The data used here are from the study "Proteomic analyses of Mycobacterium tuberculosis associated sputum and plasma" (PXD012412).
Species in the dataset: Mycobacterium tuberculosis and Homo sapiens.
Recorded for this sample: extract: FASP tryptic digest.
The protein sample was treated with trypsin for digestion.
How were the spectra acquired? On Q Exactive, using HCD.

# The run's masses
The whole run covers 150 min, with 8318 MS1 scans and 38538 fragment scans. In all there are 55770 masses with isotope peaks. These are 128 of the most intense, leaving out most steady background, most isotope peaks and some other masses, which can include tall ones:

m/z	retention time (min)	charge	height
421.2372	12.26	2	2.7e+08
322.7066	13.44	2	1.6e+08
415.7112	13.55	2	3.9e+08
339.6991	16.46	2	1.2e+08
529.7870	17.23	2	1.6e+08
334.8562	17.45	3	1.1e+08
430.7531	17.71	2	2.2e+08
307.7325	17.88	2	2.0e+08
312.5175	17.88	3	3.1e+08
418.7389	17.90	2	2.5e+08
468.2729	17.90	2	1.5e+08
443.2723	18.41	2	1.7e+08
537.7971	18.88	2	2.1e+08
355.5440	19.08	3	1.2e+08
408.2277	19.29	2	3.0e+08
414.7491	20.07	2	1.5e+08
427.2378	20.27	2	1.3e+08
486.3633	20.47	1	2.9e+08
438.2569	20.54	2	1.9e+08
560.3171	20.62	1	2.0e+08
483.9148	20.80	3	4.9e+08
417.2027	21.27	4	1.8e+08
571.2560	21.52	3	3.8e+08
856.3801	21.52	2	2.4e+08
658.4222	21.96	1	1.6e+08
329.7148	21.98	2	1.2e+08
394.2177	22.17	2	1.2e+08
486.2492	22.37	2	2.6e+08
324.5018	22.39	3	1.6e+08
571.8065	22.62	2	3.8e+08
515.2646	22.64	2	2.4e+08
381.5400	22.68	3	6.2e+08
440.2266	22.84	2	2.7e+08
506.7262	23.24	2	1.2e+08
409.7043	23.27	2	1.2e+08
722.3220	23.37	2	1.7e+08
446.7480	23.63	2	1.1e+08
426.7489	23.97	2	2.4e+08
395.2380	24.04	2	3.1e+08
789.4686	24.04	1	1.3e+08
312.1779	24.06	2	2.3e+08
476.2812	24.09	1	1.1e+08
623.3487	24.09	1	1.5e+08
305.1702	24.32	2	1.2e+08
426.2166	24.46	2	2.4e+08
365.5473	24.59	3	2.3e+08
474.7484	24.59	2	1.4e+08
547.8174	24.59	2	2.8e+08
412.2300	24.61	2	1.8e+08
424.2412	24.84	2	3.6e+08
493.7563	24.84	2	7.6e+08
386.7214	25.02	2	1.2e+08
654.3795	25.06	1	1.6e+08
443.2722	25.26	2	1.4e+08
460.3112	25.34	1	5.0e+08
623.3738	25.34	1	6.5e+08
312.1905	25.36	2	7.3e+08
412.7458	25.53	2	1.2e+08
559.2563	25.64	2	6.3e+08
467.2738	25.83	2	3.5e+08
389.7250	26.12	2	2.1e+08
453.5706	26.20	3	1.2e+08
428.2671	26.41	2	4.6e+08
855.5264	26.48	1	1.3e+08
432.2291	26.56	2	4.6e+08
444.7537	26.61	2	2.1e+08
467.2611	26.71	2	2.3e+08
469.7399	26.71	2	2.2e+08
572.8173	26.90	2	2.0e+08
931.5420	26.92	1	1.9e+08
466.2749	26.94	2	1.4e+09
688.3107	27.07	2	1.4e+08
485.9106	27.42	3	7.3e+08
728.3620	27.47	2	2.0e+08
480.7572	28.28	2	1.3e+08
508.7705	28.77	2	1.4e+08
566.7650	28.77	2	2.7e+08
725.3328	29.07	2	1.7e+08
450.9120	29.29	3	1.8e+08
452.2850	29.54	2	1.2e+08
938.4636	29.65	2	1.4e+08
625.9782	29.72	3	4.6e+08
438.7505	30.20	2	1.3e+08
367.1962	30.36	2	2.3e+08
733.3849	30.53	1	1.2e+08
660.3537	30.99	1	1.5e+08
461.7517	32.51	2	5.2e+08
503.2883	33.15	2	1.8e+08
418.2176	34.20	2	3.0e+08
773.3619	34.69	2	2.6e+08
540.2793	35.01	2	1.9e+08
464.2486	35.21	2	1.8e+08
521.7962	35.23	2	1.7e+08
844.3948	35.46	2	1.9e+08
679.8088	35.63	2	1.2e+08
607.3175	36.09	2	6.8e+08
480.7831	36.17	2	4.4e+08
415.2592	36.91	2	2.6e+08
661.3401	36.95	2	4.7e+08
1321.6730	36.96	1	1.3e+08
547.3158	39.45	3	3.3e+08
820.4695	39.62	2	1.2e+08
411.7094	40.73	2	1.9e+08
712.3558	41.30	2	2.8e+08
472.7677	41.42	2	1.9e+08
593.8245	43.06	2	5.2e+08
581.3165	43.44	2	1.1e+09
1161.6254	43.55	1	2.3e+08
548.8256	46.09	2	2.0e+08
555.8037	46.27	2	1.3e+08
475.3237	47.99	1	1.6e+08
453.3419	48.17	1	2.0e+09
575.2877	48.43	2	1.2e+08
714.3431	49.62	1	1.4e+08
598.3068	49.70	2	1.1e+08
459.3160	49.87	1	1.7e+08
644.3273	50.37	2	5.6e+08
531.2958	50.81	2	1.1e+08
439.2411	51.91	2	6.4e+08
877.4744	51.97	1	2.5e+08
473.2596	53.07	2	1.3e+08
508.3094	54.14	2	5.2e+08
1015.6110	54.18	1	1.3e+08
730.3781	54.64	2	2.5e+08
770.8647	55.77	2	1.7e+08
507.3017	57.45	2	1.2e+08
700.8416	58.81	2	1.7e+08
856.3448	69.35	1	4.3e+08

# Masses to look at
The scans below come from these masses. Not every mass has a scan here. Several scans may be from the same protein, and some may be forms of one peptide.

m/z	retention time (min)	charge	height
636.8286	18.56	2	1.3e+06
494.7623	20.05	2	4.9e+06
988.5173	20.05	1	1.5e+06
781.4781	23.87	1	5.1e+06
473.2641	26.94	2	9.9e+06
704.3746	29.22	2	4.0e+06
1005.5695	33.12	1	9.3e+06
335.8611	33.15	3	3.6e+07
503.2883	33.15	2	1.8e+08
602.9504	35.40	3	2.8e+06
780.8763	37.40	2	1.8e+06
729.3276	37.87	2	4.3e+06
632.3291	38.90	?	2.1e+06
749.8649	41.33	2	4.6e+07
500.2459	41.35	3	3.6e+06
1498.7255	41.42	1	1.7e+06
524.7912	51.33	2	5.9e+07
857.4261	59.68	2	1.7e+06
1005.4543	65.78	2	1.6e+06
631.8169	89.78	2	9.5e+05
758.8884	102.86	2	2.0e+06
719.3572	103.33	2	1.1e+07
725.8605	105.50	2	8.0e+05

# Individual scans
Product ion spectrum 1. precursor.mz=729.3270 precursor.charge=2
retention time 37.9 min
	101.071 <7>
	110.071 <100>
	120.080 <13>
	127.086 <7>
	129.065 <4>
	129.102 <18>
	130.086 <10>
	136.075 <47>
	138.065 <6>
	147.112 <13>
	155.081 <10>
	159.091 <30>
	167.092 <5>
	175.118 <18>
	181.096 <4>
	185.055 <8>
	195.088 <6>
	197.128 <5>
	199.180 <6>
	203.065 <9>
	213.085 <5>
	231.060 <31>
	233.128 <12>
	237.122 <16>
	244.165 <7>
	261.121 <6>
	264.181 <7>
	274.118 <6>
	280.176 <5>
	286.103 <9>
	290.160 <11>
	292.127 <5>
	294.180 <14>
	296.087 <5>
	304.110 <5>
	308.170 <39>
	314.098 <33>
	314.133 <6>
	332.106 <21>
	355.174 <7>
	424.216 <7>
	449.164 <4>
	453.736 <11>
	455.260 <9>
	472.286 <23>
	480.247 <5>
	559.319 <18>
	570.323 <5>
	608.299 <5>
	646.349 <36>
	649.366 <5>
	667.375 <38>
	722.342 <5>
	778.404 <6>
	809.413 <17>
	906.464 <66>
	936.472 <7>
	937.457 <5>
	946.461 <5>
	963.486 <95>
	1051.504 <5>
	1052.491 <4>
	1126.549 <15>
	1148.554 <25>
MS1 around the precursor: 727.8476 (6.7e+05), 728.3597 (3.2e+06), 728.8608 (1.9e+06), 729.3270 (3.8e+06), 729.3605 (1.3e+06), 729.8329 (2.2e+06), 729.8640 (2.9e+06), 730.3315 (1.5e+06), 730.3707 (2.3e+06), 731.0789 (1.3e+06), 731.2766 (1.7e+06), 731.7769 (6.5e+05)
Leading candidate: DDTYGPYSSPSLR
Confidence: 99%
Source protein: Scavenger receptor cysteine-rich domain-containing protein DMBT1 (DMBT1, Q9UGM3)
Ions assigned: 127.086 int(GP-CO), 136.075 imm. Y, 155.081 int(GP), 175.118 y(1), 203.065 a(2), 231.060 b(2), 233.128 int(PY-CO), 261.121 int(PY), 304.110 a(3), 314.098 b(3)-H2O, 332.106 b(3), 453.736 y(8)++, 455.260 y(4)-NH3, 472.286 y(4), 559.319 y(5), 646.349 y(6), 809.413 y(7), 906.464 y(8), 946.461 y(9)-NH3, 963.486 y(9), 1126.549 y(10)
Apparently also in the isolation window: LGHPDTLNQGEFK, charge 2, m/z 728.36; its peaks: 147.112 y(1), 294.180 y(2), 308.170 b(3), 480.247 y(4), 608.299 y(5), 722.342 y(6), 936.472 y(8), 1051.504 y(9), 1148.554 y(10)

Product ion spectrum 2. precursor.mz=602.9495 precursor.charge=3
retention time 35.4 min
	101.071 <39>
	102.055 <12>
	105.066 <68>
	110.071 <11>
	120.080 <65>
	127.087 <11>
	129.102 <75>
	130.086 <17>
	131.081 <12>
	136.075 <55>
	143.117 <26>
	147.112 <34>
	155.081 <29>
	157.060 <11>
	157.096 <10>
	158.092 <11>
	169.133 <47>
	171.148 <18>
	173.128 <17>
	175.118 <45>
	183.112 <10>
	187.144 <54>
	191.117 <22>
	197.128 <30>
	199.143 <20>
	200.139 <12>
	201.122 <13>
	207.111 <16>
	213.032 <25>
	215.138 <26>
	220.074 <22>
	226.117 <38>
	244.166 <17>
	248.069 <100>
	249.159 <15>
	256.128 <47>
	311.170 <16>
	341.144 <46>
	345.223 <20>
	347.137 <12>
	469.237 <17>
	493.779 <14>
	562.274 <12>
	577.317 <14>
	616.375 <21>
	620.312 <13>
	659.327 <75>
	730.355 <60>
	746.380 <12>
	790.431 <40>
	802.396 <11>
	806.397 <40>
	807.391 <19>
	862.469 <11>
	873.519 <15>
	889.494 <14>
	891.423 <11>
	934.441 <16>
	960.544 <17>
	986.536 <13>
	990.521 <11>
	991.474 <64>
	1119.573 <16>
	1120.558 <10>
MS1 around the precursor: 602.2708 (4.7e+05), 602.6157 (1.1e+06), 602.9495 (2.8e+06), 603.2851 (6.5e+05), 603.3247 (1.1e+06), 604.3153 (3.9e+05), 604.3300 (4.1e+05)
Leading candidate: no peptide assigned

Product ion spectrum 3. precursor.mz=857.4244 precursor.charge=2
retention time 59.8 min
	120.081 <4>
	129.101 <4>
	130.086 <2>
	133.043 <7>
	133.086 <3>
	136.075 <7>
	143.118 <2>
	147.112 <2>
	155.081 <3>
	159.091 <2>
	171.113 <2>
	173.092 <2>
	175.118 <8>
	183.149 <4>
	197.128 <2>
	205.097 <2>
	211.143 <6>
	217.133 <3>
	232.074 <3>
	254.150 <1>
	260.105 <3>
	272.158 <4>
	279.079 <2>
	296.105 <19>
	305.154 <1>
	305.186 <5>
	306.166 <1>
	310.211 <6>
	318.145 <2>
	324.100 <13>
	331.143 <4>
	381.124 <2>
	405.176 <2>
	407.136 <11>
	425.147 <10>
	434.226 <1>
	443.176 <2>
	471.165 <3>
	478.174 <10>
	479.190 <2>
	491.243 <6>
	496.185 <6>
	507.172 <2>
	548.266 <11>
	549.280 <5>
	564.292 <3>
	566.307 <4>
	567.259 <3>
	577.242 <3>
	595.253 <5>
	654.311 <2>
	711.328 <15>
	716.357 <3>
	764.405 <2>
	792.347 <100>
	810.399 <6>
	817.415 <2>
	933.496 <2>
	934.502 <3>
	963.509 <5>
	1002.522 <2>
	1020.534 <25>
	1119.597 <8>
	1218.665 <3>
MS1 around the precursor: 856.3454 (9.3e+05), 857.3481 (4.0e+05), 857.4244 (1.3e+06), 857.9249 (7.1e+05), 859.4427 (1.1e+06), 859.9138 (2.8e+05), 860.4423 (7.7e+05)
Leading candidate: C[Carbamidomethyl]YTAVVPLVYGGE[Carbamidomethyl]TK
Confidence: 60%
Source protein: Immunoglobulin J chain (JCHAIN, P01591), if the peptide is right
Ions assigned: 129.101 y(1)-H2O, 130.086 y(1)-NH3, 133.043 a(1), 136.075 imm. Y, 143.118 int(AV-CO), 147.112 y(1), 155.081 int(TA-H2O), 171.113 int(AV), 173.092 int(TA), 183.149 int(PL-CO), 197.128 int(VP), 211.143 int(PL), 254.150 int(TAV-H2O), 272.158 int(TAV), 296.105 a(2), 310.211 int(VPL), 324.100 b(2), 407.136 b(3)-H2O, 425.147 b(3), 434.226 y(3), 478.174 b(4)-H2O, 491.243 y(4), 496.185 b(4), 548.266 y(5), 567.259 a(5), 577.242 b(5)-H2O, 595.253 b(5), 711.328 y(6), 810.399 y(7), 1002.522 y(9)-H2O, 1020.534 y(9), 1119.597 y(10), 1218.665 y(11)

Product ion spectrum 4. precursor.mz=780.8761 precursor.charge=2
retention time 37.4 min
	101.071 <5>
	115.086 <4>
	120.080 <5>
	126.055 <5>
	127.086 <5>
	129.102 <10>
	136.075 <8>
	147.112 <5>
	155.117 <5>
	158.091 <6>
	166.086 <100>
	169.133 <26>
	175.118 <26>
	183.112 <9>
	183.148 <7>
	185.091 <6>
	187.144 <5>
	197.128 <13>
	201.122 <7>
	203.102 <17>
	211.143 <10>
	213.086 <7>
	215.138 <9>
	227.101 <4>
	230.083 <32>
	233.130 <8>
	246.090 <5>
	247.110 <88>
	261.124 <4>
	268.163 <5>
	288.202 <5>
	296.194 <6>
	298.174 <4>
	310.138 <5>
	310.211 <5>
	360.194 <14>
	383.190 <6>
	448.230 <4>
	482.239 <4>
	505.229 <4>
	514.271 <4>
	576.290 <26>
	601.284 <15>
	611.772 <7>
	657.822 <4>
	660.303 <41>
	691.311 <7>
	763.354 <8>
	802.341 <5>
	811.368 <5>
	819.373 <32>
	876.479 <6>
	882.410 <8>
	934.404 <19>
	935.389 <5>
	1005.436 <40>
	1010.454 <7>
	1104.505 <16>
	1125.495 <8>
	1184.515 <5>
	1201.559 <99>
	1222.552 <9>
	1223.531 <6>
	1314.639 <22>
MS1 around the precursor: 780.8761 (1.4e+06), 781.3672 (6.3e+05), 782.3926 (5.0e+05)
Leading candidate: VM[Oxidation]LPVADQDQC[Carbamidomethyl]IR
Confidence: 99%
Source protein: Haptoglobin (HP, P00738)
Ions assigned: 101.071 imm. Q, 158.091 y(1)-NH3, 169.133 int(PV-CO), 175.118 y(1), 183.112 b(2)-CH4SO, 183.148 int(LP-CO), 197.128 int(PV), 211.143 int(LP), 233.130 int(M[Oxidation]L-CO), 247.110 b(2), 261.124 int(M[Oxidation]L), 268.163 int(PVA), 288.202 y(2), 296.194 b(3)-CH4SO, 310.211 int(LPV), 360.194 b(3), 383.190 int(PVAD), 448.230 y(3), 576.290 y(4), 601.284 y(10)++, 657.822 y(11)++, 691.311 y(5), 802.341 y(6)-NH3, 819.373 y(6), 934.404 y(7), 1005.436 y(8), 1104.505 y(9), 1201.559 y(10), 1314.639 y(11)

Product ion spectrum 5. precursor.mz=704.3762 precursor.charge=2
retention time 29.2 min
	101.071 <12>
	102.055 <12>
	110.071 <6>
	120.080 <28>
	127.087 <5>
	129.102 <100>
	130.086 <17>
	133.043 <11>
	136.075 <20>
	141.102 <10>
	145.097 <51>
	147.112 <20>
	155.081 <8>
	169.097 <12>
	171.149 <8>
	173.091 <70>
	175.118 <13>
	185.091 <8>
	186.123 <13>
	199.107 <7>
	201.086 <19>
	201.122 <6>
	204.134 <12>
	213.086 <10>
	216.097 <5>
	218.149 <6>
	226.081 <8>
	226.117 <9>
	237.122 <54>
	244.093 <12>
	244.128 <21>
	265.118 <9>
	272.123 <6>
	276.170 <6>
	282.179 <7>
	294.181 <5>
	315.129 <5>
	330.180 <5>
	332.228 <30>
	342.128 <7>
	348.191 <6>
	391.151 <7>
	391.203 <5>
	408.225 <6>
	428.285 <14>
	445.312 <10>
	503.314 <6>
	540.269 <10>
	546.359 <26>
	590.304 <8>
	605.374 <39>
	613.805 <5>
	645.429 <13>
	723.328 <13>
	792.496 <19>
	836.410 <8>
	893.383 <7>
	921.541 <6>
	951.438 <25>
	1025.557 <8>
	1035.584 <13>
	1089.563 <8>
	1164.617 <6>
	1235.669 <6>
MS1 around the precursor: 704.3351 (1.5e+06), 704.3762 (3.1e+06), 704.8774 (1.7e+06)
Leading candidate: TAAENEFVTLK[Carbamidomethyl]K
Confidence: 75%
Source protein: Keratin, type II cytoskeletal 6A (KRT6A, P02538) (or a close relative), a common contaminant, if the peptide is right
Ions assigned: 102.055 imm. E, 120.080 imm. F, 129.102 y(1)-H2O, 130.086 y(1)-NH3, 145.097 a(2), 147.112 y(1), 155.081 b(2)-H2O, 173.091 b(2), 226.117 b(3)-H2O, 244.128 b(3), 272.123 int(AAE), 315.129 int(AEN), 330.180 int(FVT-H2O), 332.228 y(2), 348.191 int(FVT), 428.285 y(3)-NH3, 445.312 y(3), 546.359 y(4), 645.429 y(5), 792.496 y(6), 921.541 y(7), 1035.584 y(8), 1164.617 y(9), 1235.669 y(10)

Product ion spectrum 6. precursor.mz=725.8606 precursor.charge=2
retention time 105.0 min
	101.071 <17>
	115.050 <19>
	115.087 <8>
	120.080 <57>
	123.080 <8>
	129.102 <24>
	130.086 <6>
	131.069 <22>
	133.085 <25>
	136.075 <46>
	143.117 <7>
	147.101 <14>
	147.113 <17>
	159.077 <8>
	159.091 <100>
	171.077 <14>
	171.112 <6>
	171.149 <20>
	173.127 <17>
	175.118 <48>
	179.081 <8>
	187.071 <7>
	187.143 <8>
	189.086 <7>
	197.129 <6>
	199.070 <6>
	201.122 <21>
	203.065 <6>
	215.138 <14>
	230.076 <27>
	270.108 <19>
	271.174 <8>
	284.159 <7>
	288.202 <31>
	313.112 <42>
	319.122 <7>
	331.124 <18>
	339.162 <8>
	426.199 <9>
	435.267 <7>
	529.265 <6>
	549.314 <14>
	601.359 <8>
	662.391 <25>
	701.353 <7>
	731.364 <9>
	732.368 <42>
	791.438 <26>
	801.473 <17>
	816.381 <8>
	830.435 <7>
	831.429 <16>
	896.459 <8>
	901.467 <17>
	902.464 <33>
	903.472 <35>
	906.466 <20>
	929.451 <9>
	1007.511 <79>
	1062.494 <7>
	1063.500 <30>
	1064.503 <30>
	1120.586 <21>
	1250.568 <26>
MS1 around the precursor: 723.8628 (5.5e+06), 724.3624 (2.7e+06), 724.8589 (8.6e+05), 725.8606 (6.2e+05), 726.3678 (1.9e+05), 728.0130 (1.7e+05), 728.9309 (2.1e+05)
Leading candidate: [Carbamyl]-ADTLTDEINFLR
Confidence: 85%
Source protein: Keratin, type II cytoskeletal 6A (KRT6A, P02538) (or a close relative), a common contaminant
Ions assigned: 115.050 b(1), 120.080 imm. F, 175.118 y(1), 230.076 b(2), 271.174 y(2)-NH3, 288.202 y(2), 313.112 b(3)-H2O, 331.124 b(3), 426.199 b(4)-H2O, 435.267 y(3), 549.314 y(4), 662.391 y(5), 791.438 y(6), 906.466 y(7), 1007.511 y(8), 1120.586 y(9)

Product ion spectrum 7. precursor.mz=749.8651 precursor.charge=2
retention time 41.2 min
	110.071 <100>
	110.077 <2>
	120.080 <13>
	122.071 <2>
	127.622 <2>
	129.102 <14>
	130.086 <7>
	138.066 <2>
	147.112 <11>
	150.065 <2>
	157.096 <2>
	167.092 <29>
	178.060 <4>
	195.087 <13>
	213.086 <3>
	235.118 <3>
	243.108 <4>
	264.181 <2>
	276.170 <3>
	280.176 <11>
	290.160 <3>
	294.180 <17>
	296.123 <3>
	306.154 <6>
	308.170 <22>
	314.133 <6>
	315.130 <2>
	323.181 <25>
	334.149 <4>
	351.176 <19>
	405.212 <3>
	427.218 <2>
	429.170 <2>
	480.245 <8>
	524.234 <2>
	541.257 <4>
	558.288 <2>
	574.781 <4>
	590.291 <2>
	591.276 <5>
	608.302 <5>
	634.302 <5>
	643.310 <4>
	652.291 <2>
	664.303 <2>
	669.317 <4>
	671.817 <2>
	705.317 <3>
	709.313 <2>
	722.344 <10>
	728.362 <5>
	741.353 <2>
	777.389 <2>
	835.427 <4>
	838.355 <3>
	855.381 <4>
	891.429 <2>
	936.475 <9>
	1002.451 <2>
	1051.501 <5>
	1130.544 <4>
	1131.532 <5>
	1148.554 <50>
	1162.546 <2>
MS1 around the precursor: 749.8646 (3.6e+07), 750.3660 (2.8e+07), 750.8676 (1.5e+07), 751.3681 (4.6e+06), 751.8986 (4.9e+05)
Leading candidate: [Carbamyl]-LGHPDTLNQGEFK
Confidence: 85%
Source protein: Protein S100-A9 (S100A9, P06702)
Ions assigned: 110.071 imm. H, 120.080 imm. F, 129.102 a(1), 130.086 y(1)-NH3, 147.112 y(1), 157.096 b(1), 167.092 int(GH-CO), 195.087 int(GH), 213.086 int(PD), 235.118 int(HP), 243.108 int(NQ), 276.170 y(2)-H2O, 294.180 y(2), 296.123 int(PDT-H2O), 314.133 int(PDT), 315.130 int(QGE), 323.181 a(3), 351.176 b(3), 405.212 y(3)-H2O, 427.218 int(PDTL), 429.170 int(NQGE), 480.245 y(4), 541.257 int(PDTLN), 574.781 y(10)++, 590.291 y(5)-H2O, 591.276 y(5)-NH3, 608.302 y(5), 634.302 y(11)-H2O++, 643.310 y(11)++, 664.303 b(6), 669.317 int(PDTLNQ), 671.817 y(12)++, 705.317 y(6)-NH3, 722.344 y(6), 741.353 parent-NH3++, 777.389 b(7), 835.427 y(7), 891.429 b(8), 936.475 y(8), 1002.451 b(9)-NH3, 1051.501 y(9), 1130.544 y(10)-H2O, 1131.532 y(10)-NH3, 1148.554 y(10)

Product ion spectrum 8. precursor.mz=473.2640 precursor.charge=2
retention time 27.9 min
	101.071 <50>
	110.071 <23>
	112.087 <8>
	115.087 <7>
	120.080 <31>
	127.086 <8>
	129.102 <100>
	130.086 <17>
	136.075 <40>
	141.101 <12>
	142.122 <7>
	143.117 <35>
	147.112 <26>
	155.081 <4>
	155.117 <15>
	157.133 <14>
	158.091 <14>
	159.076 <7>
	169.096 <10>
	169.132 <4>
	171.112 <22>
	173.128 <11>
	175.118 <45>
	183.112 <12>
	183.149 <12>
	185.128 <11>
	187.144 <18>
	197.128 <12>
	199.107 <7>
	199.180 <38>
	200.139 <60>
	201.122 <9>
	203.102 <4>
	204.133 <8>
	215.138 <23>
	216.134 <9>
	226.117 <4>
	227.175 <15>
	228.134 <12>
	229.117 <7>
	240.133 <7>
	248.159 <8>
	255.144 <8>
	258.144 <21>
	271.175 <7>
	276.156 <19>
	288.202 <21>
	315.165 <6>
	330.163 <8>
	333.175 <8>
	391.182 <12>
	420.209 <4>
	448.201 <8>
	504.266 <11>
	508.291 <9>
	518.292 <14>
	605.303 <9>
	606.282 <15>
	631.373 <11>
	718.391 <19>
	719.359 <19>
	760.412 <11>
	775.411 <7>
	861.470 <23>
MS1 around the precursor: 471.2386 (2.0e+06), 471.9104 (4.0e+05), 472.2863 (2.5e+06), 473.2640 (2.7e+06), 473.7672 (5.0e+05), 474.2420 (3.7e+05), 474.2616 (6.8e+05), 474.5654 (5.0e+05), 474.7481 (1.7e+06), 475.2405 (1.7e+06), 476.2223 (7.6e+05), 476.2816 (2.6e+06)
Leading candidate: [Carbamyl]-LASLEELK
Confidence: 30%
Other candidates: IIALDGDTK - 20%; [Carbamyl]-LASLELEK - 5%
Source protein: Desmoplakin (DSP, P15924), if the peptide is right
Ions assigned (first sequence): 129.102 a(1), 130.086 y(1)-NH3, 147.112 y(1), 200.139 a(2), 228.134 b(2), 315.165 b(3), 330.163 int(SLE), 518.292 y(4), 631.373 y(5), 718.391 y(6)

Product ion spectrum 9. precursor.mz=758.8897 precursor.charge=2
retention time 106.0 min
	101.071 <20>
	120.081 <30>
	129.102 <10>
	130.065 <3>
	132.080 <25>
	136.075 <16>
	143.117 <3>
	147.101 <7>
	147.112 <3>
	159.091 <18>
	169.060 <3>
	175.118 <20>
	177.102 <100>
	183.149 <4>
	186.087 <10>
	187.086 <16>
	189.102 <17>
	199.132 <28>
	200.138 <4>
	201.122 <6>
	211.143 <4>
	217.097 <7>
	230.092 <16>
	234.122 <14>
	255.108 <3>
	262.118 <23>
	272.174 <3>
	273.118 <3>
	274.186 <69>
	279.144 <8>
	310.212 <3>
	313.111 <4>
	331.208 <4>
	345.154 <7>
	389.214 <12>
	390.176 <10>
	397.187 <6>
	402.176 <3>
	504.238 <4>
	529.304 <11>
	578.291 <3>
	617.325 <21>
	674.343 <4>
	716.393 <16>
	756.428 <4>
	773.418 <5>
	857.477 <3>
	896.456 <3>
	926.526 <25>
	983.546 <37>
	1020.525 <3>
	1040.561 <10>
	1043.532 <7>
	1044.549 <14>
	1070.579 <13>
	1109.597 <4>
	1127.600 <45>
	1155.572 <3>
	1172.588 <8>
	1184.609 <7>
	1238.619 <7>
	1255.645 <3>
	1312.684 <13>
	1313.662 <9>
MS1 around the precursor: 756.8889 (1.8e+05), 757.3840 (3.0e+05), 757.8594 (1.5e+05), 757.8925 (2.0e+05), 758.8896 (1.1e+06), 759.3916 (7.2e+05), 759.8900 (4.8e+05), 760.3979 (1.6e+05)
Leading candidate: unknown

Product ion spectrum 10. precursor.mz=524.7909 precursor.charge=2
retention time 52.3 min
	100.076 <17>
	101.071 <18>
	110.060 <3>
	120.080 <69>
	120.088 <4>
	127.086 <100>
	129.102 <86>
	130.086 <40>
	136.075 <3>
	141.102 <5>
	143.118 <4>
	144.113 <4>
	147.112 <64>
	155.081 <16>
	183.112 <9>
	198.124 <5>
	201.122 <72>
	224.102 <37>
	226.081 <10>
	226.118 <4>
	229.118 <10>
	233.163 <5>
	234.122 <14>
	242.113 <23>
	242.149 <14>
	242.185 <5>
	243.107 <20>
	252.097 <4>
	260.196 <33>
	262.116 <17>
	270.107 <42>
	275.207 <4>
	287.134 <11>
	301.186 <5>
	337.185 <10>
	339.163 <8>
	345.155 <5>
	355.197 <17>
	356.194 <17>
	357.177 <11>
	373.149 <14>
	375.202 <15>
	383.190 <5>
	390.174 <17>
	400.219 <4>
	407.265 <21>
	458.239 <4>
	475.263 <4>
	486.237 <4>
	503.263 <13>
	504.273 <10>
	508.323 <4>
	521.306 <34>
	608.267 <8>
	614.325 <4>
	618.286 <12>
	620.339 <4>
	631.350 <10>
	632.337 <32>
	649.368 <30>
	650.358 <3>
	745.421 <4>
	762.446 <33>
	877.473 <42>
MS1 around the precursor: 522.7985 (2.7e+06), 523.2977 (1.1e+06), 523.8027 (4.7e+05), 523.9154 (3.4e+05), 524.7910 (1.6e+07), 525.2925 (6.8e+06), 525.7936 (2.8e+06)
Leading candidate: [Carbamyl]-KDLQNFLK
Confidence: 85%
Source protein: Protein S100-A9 (S100A9, P06702)
Ions assigned: 101.071 imm. Q, 120.080 imm. F, 129.102 y(1)-H2O, 130.086 y(1)-NH3, 144.113 a(1), 147.112 y(1), 201.122 int(DL-CO), 229.118 int(DL), 234.122 int(NF-CO), 242.149 int(LQ), 242.185 y(2)-H2O, 243.107 int(QN), 260.196 y(2), 262.116 int(NF), 270.107 b(2)-NH3, 287.134 b(2), 356.194 int(LQN), 357.177 int(DLQ), 375.202 int(NFL), 383.190 b(3)-NH3, 390.174 int(QNF), 400.219 b(3), 407.265 y(3), 503.263 int(LQNF), 521.306 y(4), 632.337 y(5)-NH3, 649.368 y(5), 745.421 y(6)-NH3, 762.446 y(6), 877.473 y(7)

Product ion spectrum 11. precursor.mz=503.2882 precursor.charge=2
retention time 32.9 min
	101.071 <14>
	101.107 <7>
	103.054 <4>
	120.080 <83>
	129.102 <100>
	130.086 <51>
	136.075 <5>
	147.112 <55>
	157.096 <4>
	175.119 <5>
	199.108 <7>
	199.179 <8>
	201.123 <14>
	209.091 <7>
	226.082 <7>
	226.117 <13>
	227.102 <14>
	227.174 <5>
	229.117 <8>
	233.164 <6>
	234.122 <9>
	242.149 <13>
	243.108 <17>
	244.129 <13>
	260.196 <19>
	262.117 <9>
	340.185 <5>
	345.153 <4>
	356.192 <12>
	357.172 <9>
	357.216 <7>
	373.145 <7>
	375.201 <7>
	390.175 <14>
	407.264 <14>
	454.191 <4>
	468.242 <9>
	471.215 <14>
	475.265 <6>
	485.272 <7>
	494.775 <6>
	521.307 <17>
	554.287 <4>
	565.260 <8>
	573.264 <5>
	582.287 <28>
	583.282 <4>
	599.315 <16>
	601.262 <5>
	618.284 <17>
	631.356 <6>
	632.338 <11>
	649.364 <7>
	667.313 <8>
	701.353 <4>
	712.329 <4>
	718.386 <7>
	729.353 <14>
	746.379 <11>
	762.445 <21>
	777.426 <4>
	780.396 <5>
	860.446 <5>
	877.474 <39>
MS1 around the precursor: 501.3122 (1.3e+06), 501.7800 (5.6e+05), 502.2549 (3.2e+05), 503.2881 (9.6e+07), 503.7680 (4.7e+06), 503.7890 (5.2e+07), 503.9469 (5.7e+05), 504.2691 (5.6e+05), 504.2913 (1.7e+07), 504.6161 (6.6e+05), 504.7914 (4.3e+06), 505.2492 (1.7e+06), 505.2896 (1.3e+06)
Against scan 10, the neutral mass is about 43.01 Da lighter. Recurring here: scan 10's y(1), y(2), y(3), y(4), y(5), y(6) and y(7). Moved by the same mass: that scan's b(2) to 244.129, b(3) to 357.216.
Leading candidate: KDLQNFLK
Confidence: 99%
Source protein: Protein S100-A9 (S100A9, P06702)
Ions assigned: 101.071 imm. Q, 101.107 a(1), 120.080 imm. F, 129.102 y(1)-H2O, 130.086 y(1)-NH3, 147.112 y(1), 201.123 int(DL-CO), 226.117 b(2)-H2O, 227.102 b(2)-NH3, 229.117 int(DL), 234.122 int(NF-CO), 242.149 int(LQ), 243.108 int(QN), 244.129 b(2), 260.196 y(2), 262.117 int(NF), 340.185 b(3)-NH3, 356.192 int(LQN), 357.216 b(3), 375.201 int(NFL), 390.175 int(QNF), 407.264 y(3), 468.242 b(4)-NH3, 471.215 int(DLQN), 485.272 b(4), 494.775 parent-NH3++, 521.307 y(4), 582.287 b(5)-NH3, 599.315 b(5), 632.338 y(5)-NH3, 649.364 y(5), 718.386 a(6), 729.353 b(6)-NH3, 746.379 b(6), 762.445 y(6), 860.446 y(7)-NH3, 877.474 y(7)

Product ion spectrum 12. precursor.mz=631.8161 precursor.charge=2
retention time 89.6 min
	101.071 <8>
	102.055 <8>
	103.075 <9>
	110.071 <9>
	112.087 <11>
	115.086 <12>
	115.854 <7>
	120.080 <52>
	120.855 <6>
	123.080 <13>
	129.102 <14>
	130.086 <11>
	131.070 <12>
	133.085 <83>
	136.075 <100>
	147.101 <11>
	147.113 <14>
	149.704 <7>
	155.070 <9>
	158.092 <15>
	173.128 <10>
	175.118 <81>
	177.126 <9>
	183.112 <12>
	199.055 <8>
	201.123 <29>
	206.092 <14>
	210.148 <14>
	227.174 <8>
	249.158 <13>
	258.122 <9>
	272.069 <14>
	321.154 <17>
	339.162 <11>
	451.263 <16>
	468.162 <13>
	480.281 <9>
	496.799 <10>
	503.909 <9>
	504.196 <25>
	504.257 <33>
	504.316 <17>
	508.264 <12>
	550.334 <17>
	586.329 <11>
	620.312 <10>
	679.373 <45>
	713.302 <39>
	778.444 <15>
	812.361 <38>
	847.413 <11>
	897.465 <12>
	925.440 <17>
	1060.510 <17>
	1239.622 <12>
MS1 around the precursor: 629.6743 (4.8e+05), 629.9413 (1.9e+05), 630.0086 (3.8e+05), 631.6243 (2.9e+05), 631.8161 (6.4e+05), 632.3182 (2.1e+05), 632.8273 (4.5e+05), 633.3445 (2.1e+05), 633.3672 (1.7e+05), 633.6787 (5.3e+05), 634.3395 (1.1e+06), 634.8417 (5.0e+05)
Leading candidate: C[Carbamidomethyl]Q[Ammonia-loss]GRVEVLYR
Confidence: 75%
Source protein: Scavenger receptor cysteine-rich domain-containing protein DMBT1 (DMBT1, Q9UGM3), if the peptide is right
Ions assigned: 102.055 imm. E, 112.087 imm. R-NH3, 136.075 imm. Y, 158.092 y(1)-NH3, 175.118 y(1), 272.069 b(2), 321.154 y(2)-NH3, 451.263 y(3), 468.162 b(4)-NH3, 550.334 y(4), 679.373 y(5), 713.302 b(6), 778.444 y(6), 812.361 b(7), 925.440 b(8)

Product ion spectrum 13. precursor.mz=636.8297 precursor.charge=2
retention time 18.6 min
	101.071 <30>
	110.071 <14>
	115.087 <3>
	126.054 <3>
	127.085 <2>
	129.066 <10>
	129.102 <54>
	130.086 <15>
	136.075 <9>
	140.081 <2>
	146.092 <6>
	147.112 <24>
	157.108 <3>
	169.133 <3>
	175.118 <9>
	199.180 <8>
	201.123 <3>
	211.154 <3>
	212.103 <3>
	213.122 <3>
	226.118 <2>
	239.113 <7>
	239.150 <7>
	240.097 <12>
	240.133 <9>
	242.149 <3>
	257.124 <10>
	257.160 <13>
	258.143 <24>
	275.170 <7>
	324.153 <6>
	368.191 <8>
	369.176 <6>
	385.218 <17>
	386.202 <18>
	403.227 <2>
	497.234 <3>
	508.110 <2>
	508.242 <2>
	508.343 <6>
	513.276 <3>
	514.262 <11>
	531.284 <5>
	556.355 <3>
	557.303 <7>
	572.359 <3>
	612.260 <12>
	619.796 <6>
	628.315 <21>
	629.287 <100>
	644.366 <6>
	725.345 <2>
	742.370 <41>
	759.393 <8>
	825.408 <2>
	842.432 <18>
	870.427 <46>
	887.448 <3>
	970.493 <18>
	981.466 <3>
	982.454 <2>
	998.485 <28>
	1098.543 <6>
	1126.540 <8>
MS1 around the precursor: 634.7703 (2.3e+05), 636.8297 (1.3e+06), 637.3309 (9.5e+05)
Leading candidate: RVEEDIQQQK
Confidence: 99%
Source protein: Desmoplakin (DSP, P15924)
Ions assigned: 101.071 imm. Q, 129.102 y(1)-H2O, 130.086 y(1)-NH3, 147.112 y(1), 239.150 b(2)-NH3, 242.149 int(IQ), 257.124 int(QQ), 257.160 y(2)-H2O, 258.143 y(2)-NH3, 275.170 y(2), 368.191 b(3)-NH3, 385.218 b(3), 386.202 y(3)-NH3, 403.227 y(3), 497.234 b(4)-NH3, 513.276 y(4)-H2O, 514.262 b(4), 531.284 y(4), 612.260 b(5)-NH3, 628.315 parent-NH3++, 629.287 b(5), 644.366 y(5), 725.345 b(6)-NH3, 742.370 b(6), 759.393 y(6), 842.432 a(7), 870.427 b(7), 970.493 a(8), 981.466 b(8)-NH3, 998.485 b(8), 1098.543 y(9)-H2O, 1126.540 b(9)

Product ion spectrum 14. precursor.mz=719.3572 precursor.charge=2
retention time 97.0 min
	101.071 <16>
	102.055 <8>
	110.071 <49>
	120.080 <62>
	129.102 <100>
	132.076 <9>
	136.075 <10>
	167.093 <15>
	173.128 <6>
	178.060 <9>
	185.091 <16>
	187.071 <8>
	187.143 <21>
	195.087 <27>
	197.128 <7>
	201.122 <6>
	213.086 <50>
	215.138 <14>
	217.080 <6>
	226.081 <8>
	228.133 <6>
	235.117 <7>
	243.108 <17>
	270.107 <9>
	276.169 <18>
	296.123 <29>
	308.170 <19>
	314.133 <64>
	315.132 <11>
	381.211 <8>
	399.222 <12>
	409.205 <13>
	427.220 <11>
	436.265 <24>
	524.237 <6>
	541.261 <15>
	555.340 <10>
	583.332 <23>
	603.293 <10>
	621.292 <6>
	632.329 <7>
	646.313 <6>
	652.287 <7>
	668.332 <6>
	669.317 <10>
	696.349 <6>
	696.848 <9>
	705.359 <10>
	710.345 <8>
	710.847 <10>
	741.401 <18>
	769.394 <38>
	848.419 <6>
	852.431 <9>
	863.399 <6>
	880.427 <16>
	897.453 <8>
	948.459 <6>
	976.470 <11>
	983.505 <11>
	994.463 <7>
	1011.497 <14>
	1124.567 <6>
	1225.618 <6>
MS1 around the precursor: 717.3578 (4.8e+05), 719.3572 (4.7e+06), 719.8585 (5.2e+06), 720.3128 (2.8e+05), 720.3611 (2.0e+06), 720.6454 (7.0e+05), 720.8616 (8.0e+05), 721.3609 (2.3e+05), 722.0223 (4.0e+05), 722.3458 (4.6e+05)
Leading candidate: no reliable match

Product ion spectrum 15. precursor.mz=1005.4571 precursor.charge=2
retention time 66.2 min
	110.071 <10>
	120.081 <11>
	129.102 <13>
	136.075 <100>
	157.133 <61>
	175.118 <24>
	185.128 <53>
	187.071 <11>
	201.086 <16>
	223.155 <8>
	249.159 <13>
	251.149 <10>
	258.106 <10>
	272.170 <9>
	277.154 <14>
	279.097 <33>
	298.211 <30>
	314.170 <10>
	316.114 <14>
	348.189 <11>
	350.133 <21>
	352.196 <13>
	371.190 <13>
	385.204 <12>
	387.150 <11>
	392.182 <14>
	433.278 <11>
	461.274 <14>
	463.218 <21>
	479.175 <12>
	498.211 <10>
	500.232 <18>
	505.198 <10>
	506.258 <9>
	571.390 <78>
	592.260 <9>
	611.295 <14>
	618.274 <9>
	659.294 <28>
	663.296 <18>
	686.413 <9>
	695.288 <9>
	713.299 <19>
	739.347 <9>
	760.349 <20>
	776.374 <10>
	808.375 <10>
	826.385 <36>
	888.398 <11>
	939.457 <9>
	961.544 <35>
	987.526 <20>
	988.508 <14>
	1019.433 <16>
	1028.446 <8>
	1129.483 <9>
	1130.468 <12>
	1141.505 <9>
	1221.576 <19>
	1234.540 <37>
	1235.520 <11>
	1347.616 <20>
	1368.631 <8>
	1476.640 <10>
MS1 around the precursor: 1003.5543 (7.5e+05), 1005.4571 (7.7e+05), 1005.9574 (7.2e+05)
Leading candidate: ALYDAELSQMQTHISDTS
Confidence: 99%
Source protein: Keratin, type II cytoskeletal 6A (KRT6A, P02538) (or a close relative), a common contaminant
Ions assigned: 110.071 imm. H, 136.075 imm. Y, 157.133 a(2), 185.128 b(2), 314.170 int(AEL), 316.114 int(DAE), 348.189 b(3), 350.133 int(YDA), 352.196 int(THI), 392.182 int(LYD), 463.218 b(4), 479.175 int(YDAE), 498.211 int(MQTH), 659.294 y(6), 663.296 b(6), 760.349 y(7), 776.374 b(7), 888.398 y(8), 1019.433 y(9), 1129.483 y(10)-H2O, 1130.468 y(10)-NH3, 1234.540 y(11), 1347.616 y(12), 1476.640 y(13)

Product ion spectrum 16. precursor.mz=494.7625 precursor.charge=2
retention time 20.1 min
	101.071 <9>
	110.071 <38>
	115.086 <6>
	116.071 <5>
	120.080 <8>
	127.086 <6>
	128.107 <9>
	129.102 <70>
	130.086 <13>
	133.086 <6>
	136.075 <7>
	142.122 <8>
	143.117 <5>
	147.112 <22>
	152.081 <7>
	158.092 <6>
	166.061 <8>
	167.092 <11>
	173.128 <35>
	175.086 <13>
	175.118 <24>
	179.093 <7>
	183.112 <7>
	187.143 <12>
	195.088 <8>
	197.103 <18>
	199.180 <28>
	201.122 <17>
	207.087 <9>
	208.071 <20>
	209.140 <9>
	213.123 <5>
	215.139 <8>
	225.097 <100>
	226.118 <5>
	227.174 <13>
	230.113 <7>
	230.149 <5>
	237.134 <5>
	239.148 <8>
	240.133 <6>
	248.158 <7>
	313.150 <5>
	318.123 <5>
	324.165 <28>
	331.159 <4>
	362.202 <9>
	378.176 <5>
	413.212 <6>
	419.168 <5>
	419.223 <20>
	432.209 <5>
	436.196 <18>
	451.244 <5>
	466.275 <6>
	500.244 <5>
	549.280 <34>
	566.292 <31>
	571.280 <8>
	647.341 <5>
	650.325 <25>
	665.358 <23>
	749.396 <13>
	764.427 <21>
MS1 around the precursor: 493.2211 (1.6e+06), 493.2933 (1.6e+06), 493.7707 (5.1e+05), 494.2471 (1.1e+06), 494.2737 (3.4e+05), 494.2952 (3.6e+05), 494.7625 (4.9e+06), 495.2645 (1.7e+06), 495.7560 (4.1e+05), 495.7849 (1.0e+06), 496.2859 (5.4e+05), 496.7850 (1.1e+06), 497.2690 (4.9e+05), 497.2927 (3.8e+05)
Leading candidate: SHVVDYLR
Confidence: 99%
Source protein: S-adenosyl-L-methionine-dependent methyltransferase (ERS007679_04702, A0A655JU40, Mycobacterium tuberculosis)
Ions assigned: 110.071 imm. H, 136.075 imm. Y, 158.092 y(1)-NH3, 175.118 y(1), 197.103 a(2), 207.087 b(2)-H2O, 225.097 b(2), 324.165 b(3), 451.244 y(7)++, 566.292 y(4), 665.358 y(5), 764.427 y(6)

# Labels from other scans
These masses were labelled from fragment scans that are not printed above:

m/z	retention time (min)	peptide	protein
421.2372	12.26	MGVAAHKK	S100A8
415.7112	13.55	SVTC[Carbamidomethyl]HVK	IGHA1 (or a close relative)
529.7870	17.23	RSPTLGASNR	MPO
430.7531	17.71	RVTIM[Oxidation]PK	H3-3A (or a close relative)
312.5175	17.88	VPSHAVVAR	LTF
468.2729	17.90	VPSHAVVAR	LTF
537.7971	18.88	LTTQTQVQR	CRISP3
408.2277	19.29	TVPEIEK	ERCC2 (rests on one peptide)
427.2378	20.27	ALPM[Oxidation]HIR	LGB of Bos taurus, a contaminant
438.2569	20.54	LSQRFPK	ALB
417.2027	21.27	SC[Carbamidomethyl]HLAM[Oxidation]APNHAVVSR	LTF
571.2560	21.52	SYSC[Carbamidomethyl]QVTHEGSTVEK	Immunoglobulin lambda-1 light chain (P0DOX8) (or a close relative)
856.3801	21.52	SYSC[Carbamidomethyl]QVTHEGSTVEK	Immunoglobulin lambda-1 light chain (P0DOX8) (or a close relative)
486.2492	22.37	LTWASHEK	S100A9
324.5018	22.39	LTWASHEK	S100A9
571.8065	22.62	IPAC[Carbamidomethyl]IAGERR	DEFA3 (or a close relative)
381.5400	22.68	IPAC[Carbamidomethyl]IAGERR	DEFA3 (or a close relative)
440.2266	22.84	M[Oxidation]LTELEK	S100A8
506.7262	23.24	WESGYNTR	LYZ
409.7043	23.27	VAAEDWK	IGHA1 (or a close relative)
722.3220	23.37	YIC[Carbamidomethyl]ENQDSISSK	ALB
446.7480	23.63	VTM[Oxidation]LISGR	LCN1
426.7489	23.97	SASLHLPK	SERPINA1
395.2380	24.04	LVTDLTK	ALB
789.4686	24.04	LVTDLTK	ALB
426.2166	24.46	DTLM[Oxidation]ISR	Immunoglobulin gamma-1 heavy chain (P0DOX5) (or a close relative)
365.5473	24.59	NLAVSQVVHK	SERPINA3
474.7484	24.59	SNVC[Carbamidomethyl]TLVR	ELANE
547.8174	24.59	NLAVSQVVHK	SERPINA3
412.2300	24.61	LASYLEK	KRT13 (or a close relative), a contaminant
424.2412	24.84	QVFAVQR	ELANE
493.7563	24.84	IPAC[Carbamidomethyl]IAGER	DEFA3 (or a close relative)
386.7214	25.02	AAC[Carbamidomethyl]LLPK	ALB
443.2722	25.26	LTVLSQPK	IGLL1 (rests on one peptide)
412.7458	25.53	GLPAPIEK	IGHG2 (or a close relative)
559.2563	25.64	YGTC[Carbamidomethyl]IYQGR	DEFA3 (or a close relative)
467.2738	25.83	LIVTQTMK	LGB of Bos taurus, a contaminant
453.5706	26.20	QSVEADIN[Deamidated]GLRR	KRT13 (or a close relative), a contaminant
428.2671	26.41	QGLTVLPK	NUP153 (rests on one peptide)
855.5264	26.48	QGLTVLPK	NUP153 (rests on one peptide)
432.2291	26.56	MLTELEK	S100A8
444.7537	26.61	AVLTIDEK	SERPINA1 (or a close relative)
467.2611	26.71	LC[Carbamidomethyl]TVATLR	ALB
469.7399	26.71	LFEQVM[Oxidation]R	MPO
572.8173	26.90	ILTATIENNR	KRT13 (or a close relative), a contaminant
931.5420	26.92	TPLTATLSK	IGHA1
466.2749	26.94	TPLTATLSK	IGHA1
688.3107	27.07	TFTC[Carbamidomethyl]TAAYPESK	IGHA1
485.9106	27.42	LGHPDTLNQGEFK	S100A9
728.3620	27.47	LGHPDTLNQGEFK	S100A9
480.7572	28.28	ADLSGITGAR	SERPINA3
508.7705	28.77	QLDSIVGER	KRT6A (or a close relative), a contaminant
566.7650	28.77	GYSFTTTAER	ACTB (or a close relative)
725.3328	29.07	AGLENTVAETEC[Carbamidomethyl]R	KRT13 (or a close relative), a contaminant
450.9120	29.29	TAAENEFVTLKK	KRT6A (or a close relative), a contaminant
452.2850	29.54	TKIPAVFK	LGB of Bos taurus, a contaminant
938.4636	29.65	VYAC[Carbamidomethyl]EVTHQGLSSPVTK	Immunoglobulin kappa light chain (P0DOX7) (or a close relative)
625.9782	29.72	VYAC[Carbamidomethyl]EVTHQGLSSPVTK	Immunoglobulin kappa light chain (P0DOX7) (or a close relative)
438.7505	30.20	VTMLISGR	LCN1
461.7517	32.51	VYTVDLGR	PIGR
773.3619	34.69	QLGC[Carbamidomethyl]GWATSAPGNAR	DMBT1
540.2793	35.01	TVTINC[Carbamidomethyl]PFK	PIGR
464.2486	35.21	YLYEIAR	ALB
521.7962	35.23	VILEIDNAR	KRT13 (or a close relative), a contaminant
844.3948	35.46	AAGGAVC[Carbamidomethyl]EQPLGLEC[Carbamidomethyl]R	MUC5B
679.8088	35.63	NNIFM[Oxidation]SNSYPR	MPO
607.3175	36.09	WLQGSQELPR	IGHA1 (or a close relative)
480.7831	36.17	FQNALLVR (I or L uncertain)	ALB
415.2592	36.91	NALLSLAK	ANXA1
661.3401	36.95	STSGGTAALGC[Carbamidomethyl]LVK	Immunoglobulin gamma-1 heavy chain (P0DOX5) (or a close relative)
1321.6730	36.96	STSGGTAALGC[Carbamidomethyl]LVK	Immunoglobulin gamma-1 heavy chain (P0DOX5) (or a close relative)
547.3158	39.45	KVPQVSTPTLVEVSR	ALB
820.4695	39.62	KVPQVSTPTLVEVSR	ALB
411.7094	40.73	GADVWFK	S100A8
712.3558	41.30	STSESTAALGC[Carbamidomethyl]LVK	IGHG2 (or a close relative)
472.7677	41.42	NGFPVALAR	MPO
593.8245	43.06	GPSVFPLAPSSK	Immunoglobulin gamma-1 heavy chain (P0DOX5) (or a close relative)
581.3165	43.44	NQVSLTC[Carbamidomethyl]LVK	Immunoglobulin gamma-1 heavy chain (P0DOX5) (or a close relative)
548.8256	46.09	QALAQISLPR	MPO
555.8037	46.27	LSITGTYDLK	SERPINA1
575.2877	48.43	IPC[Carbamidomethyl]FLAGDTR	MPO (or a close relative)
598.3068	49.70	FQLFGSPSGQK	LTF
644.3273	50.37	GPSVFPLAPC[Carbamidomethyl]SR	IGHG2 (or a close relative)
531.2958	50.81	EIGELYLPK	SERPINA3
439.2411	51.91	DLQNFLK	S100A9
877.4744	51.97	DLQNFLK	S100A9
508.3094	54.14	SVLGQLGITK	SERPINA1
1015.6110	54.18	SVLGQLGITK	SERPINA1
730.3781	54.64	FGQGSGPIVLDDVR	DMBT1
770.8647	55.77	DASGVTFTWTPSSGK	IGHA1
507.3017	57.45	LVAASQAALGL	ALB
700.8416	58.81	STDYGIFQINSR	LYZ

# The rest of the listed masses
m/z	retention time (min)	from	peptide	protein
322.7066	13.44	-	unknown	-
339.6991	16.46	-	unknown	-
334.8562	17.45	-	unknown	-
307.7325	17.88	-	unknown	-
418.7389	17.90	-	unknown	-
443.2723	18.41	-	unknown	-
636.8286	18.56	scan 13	RVEEDIQQQK	DSP
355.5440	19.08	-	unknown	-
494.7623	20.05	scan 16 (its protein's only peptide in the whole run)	SHVVDYLR	S-adenosyl-L-methionine-dependent methyltransferase (A0A655JU40) (rests on one peptide)
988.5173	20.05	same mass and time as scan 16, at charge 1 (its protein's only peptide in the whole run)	SHVVDYLR	S-adenosyl-L-methionine-dependent methyltransferase (A0A655JU40) (rests on one peptide)
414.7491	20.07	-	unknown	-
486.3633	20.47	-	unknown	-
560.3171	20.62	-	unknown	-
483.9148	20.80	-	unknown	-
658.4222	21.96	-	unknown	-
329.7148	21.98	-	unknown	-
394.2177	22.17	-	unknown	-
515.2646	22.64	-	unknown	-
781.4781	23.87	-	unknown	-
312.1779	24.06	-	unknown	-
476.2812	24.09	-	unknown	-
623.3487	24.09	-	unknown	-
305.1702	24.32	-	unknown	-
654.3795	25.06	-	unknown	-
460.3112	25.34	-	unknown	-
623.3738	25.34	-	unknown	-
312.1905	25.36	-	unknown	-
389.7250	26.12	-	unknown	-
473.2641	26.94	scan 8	[Carbamyl]-LASLEELK (only a guess)	DSP, if the peptide is right
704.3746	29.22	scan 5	TAAENEFVTLK[Carbamidomethyl]K (uncertain)	KRT6A (or a close relative), a contaminant, if the peptide is right
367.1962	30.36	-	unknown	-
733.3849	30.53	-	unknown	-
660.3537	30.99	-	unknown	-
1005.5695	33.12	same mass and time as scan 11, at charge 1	KDLQNFLK	S100A9
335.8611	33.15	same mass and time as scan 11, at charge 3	KDLQNFLK	S100A9
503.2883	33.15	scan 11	KDLQNFLK	S100A9
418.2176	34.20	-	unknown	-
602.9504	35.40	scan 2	unknown	-
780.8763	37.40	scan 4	VM[Oxidation]LPVADQDQC[Carbamidomethyl]IR	HP
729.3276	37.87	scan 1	DDTYGPYSSPSLR	DMBT1
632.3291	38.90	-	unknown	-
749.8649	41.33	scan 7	[Carbamyl]-LGHPDTLNQGEFK	S100A9
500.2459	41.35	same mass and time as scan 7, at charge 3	[Carbamyl]-LGHPDTLNQGEFK	S100A9
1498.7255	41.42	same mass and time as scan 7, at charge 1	[Carbamyl]-LGHPDTLNQGEFK	S100A9
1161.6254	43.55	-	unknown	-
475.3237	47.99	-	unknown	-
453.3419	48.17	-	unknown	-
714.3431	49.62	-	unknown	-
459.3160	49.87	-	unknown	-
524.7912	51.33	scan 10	[Carbamyl]-KDLQNFLK	S100A9
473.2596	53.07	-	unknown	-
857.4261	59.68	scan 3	C[Carbamidomethyl]YTAVVPLVYGGE[Carbamidomethyl]TK (uncertain)	JCHAIN, if the peptide is right
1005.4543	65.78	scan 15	ALYDAELSQMQTHISDTS	KRT6A (or a close relative), a contaminant
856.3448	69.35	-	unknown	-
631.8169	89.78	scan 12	C[Carbamidomethyl]Q[Ammonia-loss]GRVEVLYR (uncertain)	DMBT1, if the peptide is right
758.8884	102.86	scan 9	unknown	-
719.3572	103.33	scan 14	unknown	-
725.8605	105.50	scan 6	[Carbamyl]-ADTLTDEINFLR	KRT6A (or a close relative), a contaminant

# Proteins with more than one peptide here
- Scans 6 and 15: 2 peptides of Keratin, type II cytoskeletal 6A (KRT6A, P02538), a common contaminant. These scans cover residues 288-317 of its 564 residues. Each could also come from a close relative. Scan 5 may belong here too.
- Scans 7, 10 and 11: 2 peptides of Protein S100-A9 (S100A9, P06702). These scans cover residues 26-38 and 43-50 of its 114 residues.